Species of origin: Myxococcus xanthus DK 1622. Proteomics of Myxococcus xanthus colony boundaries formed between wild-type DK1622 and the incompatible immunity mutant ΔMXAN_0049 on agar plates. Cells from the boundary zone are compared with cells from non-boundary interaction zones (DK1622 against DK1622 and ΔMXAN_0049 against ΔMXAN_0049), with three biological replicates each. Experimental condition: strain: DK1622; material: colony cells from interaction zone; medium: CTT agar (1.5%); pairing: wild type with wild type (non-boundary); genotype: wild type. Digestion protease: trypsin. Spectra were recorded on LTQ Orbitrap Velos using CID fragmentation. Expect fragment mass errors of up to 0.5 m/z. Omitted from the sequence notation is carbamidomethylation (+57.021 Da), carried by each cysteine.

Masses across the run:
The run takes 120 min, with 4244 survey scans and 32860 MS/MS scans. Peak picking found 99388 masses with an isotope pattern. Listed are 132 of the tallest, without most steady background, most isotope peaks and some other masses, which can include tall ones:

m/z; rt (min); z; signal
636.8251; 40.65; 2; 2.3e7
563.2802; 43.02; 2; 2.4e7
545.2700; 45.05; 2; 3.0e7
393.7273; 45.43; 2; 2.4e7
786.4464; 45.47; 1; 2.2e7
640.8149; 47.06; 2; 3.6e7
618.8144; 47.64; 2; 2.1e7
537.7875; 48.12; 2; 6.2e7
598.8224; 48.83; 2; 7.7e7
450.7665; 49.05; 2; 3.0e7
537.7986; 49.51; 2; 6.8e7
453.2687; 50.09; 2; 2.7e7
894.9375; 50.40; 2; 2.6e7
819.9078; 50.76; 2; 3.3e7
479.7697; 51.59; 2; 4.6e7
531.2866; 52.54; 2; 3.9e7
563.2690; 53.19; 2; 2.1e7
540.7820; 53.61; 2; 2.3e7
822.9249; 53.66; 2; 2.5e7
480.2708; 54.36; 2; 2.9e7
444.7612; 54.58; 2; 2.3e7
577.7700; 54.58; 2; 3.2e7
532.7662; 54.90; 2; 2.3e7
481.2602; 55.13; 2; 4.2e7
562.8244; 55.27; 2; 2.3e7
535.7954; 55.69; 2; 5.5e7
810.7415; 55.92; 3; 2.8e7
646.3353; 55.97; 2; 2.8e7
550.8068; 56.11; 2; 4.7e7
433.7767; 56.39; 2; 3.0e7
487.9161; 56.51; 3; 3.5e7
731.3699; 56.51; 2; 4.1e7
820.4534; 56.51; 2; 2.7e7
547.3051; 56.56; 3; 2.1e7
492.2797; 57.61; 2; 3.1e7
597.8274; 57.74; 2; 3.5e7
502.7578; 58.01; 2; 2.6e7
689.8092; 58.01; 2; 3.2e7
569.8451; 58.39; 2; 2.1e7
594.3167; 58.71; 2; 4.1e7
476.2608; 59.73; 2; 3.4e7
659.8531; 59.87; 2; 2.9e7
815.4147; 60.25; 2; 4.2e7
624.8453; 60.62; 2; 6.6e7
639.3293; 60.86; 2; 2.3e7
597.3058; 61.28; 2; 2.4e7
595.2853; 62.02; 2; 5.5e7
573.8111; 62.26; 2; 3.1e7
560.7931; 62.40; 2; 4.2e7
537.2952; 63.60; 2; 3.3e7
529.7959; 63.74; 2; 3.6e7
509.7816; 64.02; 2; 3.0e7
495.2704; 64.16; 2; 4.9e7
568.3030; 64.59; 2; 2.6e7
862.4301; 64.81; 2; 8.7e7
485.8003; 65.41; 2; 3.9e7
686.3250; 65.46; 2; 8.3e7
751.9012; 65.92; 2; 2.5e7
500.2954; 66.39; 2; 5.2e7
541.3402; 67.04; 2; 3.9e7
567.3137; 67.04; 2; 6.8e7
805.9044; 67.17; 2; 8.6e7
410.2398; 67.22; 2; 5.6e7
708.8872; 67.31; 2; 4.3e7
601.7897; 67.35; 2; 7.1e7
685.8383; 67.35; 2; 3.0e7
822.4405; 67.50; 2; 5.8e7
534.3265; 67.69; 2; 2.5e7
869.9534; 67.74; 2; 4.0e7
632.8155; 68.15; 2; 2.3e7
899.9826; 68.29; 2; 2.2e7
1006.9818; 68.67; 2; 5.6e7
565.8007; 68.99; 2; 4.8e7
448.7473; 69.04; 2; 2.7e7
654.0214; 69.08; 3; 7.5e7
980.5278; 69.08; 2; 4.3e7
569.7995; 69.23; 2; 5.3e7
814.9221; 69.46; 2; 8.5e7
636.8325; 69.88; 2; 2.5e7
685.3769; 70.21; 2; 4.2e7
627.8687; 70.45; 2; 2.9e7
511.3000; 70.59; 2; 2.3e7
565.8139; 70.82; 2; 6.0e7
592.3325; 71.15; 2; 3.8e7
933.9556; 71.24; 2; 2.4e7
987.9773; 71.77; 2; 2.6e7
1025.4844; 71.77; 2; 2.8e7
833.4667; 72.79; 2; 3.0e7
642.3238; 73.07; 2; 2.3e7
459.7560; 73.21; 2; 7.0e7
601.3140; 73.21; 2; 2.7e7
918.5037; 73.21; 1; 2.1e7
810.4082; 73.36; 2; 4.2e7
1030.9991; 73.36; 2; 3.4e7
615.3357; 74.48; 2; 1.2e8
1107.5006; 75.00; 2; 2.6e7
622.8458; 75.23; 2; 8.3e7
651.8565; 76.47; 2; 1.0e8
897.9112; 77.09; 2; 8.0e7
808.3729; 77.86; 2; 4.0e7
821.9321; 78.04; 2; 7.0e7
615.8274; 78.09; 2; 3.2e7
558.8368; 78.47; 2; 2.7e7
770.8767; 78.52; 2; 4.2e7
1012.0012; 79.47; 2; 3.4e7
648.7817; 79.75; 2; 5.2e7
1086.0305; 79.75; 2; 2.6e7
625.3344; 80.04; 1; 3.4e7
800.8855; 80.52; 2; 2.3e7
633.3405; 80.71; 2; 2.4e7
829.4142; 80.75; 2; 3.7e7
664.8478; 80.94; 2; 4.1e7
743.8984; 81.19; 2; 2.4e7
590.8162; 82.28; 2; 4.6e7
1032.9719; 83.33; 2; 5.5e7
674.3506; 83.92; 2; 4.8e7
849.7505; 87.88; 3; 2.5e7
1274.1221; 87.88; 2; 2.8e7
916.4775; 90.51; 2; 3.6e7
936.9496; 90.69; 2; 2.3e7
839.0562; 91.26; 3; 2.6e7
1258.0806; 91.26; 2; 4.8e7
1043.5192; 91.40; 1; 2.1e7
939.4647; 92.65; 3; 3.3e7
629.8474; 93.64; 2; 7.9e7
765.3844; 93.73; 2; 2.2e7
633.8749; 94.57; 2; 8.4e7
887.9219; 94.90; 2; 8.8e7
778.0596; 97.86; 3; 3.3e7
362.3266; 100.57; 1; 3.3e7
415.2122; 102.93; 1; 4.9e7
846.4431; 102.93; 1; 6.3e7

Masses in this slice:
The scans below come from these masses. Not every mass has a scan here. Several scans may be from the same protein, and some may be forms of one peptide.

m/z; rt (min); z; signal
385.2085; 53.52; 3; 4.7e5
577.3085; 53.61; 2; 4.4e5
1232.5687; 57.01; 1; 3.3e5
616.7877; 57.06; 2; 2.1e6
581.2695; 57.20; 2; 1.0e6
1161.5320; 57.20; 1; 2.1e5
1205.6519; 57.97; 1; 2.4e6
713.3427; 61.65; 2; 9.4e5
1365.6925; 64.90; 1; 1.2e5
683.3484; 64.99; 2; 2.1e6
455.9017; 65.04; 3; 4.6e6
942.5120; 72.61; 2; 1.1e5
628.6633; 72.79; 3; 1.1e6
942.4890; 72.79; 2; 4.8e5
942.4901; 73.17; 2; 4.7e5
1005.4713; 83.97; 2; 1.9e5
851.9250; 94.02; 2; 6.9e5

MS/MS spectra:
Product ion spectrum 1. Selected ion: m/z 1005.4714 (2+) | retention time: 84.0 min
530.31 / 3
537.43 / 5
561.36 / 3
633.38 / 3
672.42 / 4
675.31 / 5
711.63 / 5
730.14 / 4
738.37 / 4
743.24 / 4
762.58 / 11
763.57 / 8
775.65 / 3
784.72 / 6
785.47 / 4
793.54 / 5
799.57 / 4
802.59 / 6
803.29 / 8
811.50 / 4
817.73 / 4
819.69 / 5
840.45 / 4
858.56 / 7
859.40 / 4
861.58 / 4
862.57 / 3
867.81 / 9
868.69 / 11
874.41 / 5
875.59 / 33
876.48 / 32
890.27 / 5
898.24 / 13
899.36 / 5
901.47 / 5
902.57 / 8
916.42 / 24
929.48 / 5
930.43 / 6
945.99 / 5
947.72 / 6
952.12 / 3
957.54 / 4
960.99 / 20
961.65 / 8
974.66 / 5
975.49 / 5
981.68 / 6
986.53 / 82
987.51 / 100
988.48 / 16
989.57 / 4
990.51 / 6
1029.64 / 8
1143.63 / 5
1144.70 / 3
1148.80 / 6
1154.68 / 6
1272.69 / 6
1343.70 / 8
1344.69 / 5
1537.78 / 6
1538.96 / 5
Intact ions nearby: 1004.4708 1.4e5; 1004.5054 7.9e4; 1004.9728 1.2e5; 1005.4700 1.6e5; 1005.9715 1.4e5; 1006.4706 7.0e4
Fragment annotation: 530.31 b5 | 672.42 y11^2+ | 960.99 b16^2+ | 981.68 b9 | 1029.64 y8 | 1143.63 y9 | 1144.70 y9 M+1 | 1272.69 y10 | 1343.70 y11 | 1344.69 y11 M+1 | 1537.78 y13 | 1538.96 y13 M+1
What it could be:
#1 PDFLGHAENPLREEEWA	very high
From: Type 1 encapsulin shell protein EncA (encA, Q1D6H4)

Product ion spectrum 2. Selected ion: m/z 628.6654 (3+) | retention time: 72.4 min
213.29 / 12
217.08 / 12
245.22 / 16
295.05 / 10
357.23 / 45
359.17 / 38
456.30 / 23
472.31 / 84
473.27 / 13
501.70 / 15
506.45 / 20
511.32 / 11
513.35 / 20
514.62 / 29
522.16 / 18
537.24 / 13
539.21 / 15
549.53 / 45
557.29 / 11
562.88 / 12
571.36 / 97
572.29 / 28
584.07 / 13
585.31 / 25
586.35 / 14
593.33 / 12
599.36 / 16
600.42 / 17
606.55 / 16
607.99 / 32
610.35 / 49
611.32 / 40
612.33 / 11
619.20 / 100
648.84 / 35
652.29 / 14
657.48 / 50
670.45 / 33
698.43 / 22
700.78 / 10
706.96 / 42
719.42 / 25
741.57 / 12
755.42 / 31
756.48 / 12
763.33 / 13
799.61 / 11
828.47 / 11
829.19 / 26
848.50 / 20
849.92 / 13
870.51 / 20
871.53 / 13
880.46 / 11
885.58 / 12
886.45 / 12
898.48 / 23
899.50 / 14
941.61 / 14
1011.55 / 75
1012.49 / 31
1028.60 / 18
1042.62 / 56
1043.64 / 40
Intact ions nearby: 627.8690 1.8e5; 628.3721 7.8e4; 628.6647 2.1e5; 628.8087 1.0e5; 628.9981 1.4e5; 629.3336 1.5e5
Fragment annotation: 357.23 b3 | 359.17 y3 | 472.31 y4 | 473.27 y4 M+1 | 571.36 y5 | 607.99 b11^2+ | 657.48 b12^2+ | 670.45 y6 | 706.96 b13^2+ | 741.57 y7 | 763.33 b14^2+ | 829.19 y15^2+
What it could be:
#1 LNEQGHFGPYAVVLSPR	very high
From: Type 1 encapsulin shell protein EncA (encA, Q1D6H4)

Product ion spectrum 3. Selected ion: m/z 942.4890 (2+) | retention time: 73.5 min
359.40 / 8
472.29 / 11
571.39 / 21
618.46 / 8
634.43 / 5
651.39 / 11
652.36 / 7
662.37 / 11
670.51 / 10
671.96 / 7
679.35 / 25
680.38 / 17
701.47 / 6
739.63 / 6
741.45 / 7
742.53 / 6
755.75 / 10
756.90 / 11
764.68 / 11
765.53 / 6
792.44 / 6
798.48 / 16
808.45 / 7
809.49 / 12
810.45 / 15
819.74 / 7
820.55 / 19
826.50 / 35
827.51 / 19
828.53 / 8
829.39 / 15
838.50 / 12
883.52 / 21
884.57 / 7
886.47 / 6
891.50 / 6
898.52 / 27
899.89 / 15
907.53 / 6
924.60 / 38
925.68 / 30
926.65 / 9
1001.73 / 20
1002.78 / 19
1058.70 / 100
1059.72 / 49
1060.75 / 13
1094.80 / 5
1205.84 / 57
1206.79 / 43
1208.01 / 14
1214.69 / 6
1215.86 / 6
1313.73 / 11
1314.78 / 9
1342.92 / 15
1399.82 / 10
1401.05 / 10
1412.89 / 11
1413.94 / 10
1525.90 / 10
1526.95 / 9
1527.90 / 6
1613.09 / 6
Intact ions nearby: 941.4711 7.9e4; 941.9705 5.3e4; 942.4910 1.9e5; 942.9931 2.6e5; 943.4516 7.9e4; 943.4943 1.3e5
The same neutral mass as scan 2, in a different charge state. The peaks in common include scan 2's y3, y4, y5, y6, y7 and y15^2+.
Fragment annotation: 359.40 y3 | 472.29 y4 | 571.39 y5 | 651.39 a6 | 662.37 b6-NH3 | 670.51 y6 | 671.96 y12^2+ | 679.35 b6 | 741.45 y7 | 755.75 y14-H2O^2+ | 764.68 y14^2+ | 798.48 a7 | 808.45 b7-H2O | 809.49 b7-NH3 | 826.50 b7 | 827.51 b7 M+1 | 829.39 y15^2+ | 883.52 b8 | 884.57 b8 M+1 | 1001.73 y9 | 1058.70 y10 | 1059.72 y10 M+1 | 1205.84 y11 | 1206.79 y11 M+1 | 1214.69 b11 | 1313.73 b12 | 1314.78 b12 M+1 | 1342.92 y12 | 1399.82 y13 | 1412.89 b13 | 1413.94 b13 M+1 | 1525.90 b14 | 1526.95 b14 M+1 | 1613.09 b15
What it could be:
#1 LNEQGHFGPYAVVLSPR	very high
From: Type 1 encapsulin shell protein EncA (encA, Q1D6H4)

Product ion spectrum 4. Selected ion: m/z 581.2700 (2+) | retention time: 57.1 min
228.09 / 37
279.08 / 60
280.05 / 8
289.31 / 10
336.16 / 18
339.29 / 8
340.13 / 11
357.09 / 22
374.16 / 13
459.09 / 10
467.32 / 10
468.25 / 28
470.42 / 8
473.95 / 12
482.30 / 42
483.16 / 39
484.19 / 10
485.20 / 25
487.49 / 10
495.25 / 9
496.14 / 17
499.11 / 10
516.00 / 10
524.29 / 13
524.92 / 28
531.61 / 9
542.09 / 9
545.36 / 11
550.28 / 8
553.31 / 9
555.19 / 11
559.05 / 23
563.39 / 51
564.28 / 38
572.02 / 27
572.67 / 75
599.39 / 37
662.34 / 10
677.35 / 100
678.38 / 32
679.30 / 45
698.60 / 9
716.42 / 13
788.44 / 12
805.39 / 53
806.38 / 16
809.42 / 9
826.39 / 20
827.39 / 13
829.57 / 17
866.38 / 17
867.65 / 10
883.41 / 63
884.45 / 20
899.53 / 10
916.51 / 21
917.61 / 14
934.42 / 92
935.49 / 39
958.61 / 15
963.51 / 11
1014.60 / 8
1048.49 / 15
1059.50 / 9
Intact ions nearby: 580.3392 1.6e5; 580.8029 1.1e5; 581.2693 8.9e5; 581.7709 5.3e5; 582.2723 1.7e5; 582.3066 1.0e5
Relative to scan 3, this peptide measures about 722.44 Da lighter. Shared peaks include that scan's b6, b7 and b8. Shifted by that mass: that scan's y9 to 279.08 (y2 here), y10 to 336.16 (y3 here), y13 to 677.35 (y6 here).
Fragment annotation: 228.09 b2 | 279.08 y2 | 336.16 y3 | 339.29 y6^2+ or b3-H2O | 340.13 b3-NH3 | 357.09 b3 | 467.32 b4-H2O | 485.20 b4 | 524.29 b5-H2O | 524.92 y9^2+ | 572.67 p-H2O^2+ | 662.34 b6-NH3 | 677.35 y6 | 678.38 y6 M+1 | 679.30 b6 | 805.39 y7 | 806.38 y7 M+1 | 809.42 b7-NH3 | 826.39 b7 | 827.39 b7 M+1 | 866.38 b8-NH3 | 883.41 b8 | 884.45 b8 M+1 | 934.42 y8 | 935.49 y8 M+1 | 963.51 b9-NH3 | 1048.49 y9
What it could be:
#1 LNEQGHFGPY	very high
From: Type 1 encapsulin shell protein EncA (encA, Q1D6H4)

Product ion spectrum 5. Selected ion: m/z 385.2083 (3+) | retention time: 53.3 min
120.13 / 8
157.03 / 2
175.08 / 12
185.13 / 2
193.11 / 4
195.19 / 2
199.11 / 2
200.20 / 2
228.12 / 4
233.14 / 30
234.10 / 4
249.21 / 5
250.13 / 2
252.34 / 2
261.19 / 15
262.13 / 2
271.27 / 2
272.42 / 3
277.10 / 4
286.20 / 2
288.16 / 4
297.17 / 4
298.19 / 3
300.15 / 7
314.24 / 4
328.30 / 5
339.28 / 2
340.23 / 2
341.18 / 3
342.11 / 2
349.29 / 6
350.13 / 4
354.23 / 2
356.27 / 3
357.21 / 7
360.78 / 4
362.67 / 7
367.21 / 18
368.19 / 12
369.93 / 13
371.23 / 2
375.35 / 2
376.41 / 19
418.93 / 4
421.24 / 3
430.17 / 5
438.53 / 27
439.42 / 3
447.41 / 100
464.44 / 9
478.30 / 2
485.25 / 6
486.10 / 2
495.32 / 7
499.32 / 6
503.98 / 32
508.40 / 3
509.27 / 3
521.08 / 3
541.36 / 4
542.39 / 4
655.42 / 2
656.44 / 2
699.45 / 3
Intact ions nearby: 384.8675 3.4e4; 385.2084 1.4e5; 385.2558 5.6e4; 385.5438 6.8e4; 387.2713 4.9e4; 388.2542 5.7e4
Fragment annotation: 175.08 y1 | 233.14 a2 | 261.19 b2 | 288.16 y2 | 300.15 b3-H2O | 367.21 y3-H2O | 376.41 b7-H2O^2+ | 418.93 y7^2+ | 438.53 y8-H2O^2+ | 447.41 y8^2+ | 499.32 y4 | 503.98 y9^2+ | 699.45 y6
What it could be:
#1 FLGHAENPLR	very high
From: Type 1 encapsulin shell protein EncA (encA, Q1D6H4)

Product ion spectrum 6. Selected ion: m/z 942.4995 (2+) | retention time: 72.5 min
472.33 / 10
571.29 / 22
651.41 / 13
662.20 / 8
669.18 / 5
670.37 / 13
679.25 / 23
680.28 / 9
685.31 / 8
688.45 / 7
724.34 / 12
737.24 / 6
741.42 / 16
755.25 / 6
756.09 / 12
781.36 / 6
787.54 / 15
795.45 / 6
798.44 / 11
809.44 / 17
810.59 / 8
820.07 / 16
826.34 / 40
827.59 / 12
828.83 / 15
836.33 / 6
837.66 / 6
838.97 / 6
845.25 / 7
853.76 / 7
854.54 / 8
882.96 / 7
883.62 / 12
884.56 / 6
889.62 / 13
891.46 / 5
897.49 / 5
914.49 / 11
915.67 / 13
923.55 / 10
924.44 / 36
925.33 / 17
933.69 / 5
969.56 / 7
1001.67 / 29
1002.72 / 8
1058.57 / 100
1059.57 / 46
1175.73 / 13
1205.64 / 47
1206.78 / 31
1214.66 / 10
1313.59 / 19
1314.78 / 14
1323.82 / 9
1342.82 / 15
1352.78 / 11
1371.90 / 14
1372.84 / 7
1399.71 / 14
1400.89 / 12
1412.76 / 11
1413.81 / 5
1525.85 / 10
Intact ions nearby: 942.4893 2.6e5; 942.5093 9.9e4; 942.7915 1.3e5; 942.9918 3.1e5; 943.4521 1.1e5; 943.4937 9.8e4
The same neutral mass as scan 2, at another charge and at about the same time. The peaks in common include that scan's y4, y5, y6, y7 and y15^2+.
Fragment annotation: 472.33 y4 | 571.29 y5 | 662.20 b6-NH3 | 670.37 y6 | 679.25 b6 | 680.28 b6 M+1 | 724.34 y7-NH3 | 741.42 y7 | 809.44 b7-NH3 | 810.59 b7-NH3 M+1 | 820.07 y15-H2O^2+ | 826.34 b7 | 828.83 y15^2+ | 933.69 p-H2O^2+ | 1001.67 y9 | 1002.72 y9 M+1 | 1058.57 y10 | 1059.57 y10 M+1 | 1205.64 y11 | 1206.78 y11 M+1 | 1214.66 b11 | 1313.59 b12 | 1314.78 b12 M+1 | 1342.82 y12 | 1399.71 y13 | 1400.89 y13 M+1 | 1412.76 b13 | 1413.81 b13 M+1 | 1525.85 b14
What it could be:
#1 LNEQGHFGPYAVVLSPR	high
From: Type 1 encapsulin shell protein EncA (encA, Q1D6H4)

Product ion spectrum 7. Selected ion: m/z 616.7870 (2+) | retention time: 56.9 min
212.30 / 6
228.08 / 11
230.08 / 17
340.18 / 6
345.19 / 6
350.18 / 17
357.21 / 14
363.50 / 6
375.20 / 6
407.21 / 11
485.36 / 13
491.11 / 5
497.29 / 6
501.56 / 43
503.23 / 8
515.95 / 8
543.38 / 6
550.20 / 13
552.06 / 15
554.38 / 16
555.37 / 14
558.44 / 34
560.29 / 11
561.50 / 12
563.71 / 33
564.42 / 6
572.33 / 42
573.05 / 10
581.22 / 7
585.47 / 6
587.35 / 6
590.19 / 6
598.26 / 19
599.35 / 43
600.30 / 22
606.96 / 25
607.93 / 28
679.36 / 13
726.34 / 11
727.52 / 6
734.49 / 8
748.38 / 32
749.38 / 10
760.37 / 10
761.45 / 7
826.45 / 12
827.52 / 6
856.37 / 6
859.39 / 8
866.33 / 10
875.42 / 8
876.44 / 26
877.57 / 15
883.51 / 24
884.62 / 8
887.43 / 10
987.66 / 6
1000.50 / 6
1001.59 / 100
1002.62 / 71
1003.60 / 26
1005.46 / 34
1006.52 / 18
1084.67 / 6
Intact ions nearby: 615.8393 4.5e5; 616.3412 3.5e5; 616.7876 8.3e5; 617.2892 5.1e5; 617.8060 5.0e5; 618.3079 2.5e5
Relative to scan 4, this peptide measures about 71.03 Da heavier. Recurring here: scan 4's b2, b3, b4, b6, b7 and b8. Shifted by that mass: that scan's y2 to 350.18 (y3 here), y3 to 407.21 (y4 here), y6 to 748.38 (y7 here), y7 to 876.44 (y8 here), y8 to 1005.46 (y9 here).
Fragment annotation: 228.08 b2 | 340.18 b3-NH3 | 350.18 y3 | 357.21 b3 | 407.21 y4 | 485.36 b4 | 503.23 y9^2+ | 554.38 y5 | 560.29 y10^2+ | 572.33 b10^2+ | 607.93 p-H2O^2+ | 679.36 b6 | 748.38 y7 | 749.38 y7 M+1 | 826.45 b7 | 827.52 b7 M+1 | 859.39 y8-NH3 | 866.33 b8-NH3 | 876.44 y8 | 877.57 y8 M+1 | 883.51 b8 | 884.62 b8 M+1 | 1005.46 y9 | 1006.52 y9 M+1
What it could be:
#1 LNEQGHFGPYA	very high
From: Type 1 encapsulin shell protein EncA (encA, Q1D6H4)

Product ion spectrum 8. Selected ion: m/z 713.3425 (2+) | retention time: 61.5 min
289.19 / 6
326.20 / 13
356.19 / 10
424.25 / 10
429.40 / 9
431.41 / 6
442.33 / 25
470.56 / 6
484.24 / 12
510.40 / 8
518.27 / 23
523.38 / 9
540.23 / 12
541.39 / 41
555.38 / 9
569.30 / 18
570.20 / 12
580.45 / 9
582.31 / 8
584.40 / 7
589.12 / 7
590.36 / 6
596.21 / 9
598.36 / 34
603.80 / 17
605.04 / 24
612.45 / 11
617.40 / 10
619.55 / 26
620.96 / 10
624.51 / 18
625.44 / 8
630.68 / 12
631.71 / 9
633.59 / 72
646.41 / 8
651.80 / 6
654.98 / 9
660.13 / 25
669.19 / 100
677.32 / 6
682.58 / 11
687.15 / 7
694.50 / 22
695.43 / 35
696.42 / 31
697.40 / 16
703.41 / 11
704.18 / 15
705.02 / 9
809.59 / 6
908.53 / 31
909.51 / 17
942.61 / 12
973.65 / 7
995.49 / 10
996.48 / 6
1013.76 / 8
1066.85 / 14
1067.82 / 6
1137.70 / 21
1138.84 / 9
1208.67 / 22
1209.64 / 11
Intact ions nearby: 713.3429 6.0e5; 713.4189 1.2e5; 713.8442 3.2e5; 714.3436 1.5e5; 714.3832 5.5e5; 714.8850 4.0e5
Fragment annotation: 289.19 y4 | 431.41 y6 | 484.24 b4 | 518.27 y7 | 605.04 b12^2+ | 617.40 y8 | 633.59 b13^2+ | 669.19 b14^2+ | 677.32 b6-NH3 | 694.50 b6 | 809.59 b7 | 908.53 b8 | 909.51 b8 M+1 | 942.61 y11 | 995.49 b9 | 996.48 b9 M+1 | 1137.70 b11 | 1138.84 b11 M+1 | 1208.67 b12 | 1209.64 b12 M+1
What it could be:
#1 THNMPLDVSAAAGAA	very high
From: Type 1 encapsulin shell protein EncA (encA, Q1D6H4)

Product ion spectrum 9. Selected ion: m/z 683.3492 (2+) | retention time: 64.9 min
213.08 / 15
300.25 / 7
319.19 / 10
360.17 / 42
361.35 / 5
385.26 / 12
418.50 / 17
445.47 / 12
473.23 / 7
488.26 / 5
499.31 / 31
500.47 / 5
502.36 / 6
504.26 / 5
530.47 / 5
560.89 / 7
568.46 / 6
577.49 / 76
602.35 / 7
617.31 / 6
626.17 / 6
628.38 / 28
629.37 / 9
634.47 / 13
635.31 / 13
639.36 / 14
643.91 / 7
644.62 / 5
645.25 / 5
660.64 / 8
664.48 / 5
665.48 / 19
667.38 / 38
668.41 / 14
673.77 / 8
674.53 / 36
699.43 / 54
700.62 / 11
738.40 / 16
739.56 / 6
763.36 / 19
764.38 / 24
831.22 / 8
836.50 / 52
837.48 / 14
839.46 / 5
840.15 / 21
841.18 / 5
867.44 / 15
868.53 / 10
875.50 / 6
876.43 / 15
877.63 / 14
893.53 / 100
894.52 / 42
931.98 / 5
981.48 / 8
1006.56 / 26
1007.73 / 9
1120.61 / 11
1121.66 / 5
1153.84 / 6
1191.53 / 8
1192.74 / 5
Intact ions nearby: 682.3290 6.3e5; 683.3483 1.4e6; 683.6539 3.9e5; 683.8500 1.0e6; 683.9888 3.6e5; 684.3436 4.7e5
Compared with scan 5, the neutral mass is about 212.08 Da heavier. The peaks in common include that scan's y4 and y6. Shifted by that mass: that scan's b2 to 473.23 (b4 here).
Fragment annotation: 213.08 b2 | 360.17 b3 | 361.35 b3 M+1 | 385.26 y3 | 473.23 b4 | 499.31 y4 | 500.47 y4 M+1 | 502.36 a5 | 530.47 b5 | 568.46 y10-H2O^2+ | 577.49 y10^2+ | 628.38 y5 | 629.37 y5 M+1 | 639.36 a6 | 667.38 b6 | 668.41 b6 M+1 | 674.53 p-H2O^2+ | 699.43 y6 | 700.62 y6 M+1 | 738.40 b7 | 739.56 b7 M+1 | 836.50 y7 | 837.48 y7 M+1 | 839.46 a8 | 867.44 b8 | 868.53 b8 M+1 | 875.50 y8-H2O | 876.43 y8-NH3 | 893.53 y8 | 894.52 y8 M+1 | 981.48 b9 | 1006.56 y9 | 1007.73 y9 M+1 | 1191.53 b11
What it could be:
#1 PDFLGHAENPLR	very high
From: Type 1 encapsulin shell protein EncA (encA, Q1D6H4)

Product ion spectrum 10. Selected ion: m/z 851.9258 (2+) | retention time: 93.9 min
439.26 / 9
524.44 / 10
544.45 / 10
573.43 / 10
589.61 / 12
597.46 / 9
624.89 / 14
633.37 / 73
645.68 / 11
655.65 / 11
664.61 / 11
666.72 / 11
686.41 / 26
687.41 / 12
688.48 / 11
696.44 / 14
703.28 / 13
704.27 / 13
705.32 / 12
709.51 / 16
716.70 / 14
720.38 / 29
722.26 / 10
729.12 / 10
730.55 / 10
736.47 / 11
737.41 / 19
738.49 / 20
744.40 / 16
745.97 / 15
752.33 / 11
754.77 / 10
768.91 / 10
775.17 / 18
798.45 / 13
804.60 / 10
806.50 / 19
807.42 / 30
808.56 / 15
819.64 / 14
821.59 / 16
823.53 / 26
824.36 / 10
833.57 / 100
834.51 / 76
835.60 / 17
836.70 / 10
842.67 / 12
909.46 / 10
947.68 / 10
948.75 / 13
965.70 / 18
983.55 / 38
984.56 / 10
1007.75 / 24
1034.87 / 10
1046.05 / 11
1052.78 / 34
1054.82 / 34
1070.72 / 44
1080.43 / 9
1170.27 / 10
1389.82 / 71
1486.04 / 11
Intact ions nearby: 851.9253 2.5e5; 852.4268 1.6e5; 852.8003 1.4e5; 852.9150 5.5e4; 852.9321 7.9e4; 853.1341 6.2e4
Fragment annotation: 524.44 b5 | 633.37 y7 | 696.44 b7 | 720.38 y8 | 821.59 y9 | 965.70 b9-H2O | 983.55 b9 | 984.56 b9 M+1 | 1007.75 y10 | 1052.78 b10-H2O | 1070.72 b10 | 1389.82 y14 | 1486.04 b15
What it could be:
#1 LTVPLGDWTSPGGGFQA	high
From: Type 1 encapsulin shell protein EncA (encA, Q1D6H4)

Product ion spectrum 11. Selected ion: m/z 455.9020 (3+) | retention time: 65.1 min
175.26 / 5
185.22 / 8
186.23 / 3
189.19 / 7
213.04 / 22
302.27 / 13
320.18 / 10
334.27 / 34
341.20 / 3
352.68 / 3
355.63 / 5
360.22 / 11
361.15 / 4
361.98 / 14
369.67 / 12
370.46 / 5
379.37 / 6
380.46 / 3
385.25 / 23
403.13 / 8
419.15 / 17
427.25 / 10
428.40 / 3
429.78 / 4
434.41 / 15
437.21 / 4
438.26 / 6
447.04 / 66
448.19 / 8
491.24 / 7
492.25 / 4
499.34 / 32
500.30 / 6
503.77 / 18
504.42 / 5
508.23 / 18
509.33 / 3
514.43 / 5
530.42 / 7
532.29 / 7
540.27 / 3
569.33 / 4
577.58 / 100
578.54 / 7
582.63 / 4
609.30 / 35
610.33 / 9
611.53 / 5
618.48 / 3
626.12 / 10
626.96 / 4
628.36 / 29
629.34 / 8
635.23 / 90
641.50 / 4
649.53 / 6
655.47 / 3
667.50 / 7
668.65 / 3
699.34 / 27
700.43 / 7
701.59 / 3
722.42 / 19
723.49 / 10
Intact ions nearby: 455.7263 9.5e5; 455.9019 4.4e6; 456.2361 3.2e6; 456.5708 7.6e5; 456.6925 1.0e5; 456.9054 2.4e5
Same neutral mass as scan 9, in a different charge state and at about the same time. Recurring here: that scan's b2, b3, y3, y4, y5, y6 and y10^2+.
Fragment annotation: 213.04 b2 | 334.27 b6^2+ | 360.22 b3 | 361.15 b3 M+1 | 369.67 b7^2+ | 385.25 y3 | 419.15 y7^2+ | 434.41 b8^2+ | 447.04 y8^2+ | 491.24 b9^2+ | 499.34 y4 | 500.30 y4 M+1 | 503.77 y9^2+ | 577.58 y10^2+ | 628.36 y5 | 629.34 y5 M+1 | 635.23 y11^2+ | 699.34 y6 | 700.43 y6 M+1
What it could be:
#1 PDFLGHAENPLR	very high
From: Type 1 encapsulin shell protein EncA (encA, Q1D6H4)

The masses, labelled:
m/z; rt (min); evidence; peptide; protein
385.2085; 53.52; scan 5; FLGHAENPLR; encA
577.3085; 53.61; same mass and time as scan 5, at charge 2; FLGHAENPLR; encA
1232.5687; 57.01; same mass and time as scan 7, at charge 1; LNEQGHFGPYA; encA
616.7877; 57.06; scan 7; LNEQGHFGPYA; encA
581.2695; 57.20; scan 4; LNEQGHFGPY; encA
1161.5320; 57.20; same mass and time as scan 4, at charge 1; LNEQGHFGPY; encA
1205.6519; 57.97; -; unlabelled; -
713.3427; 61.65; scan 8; THNMPLDVSAAAGAA; encA
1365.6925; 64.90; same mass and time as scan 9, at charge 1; PDFLGHAENPLR; encA
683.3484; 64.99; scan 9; PDFLGHAENPLR; encA
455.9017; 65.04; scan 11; PDFLGHAENPLR; encA
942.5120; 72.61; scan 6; LNEQGHFGPYAVVLSPR; encA
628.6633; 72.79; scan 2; LNEQGHFGPYAVVLSPR; encA
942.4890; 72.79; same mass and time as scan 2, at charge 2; LNEQGHFGPYAVVLSPR; encA
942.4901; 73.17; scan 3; LNEQGHFGPYAVVLSPR; encA
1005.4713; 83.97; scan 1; PDFLGHAENPLREEEWA; encA
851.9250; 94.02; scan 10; LTVPLGDWTSPGGGFQA; encA

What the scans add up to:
- Scans 1, 2, 3, 4, 5, 6, 7, 8, 9, 10 and 11: 8 peptides of Type 1 encapsulin shell protein EncA (encA, Q1D6H4). These scans cover residues 2-18, 104-118, 148-164 and 172-188 of its 287 residues.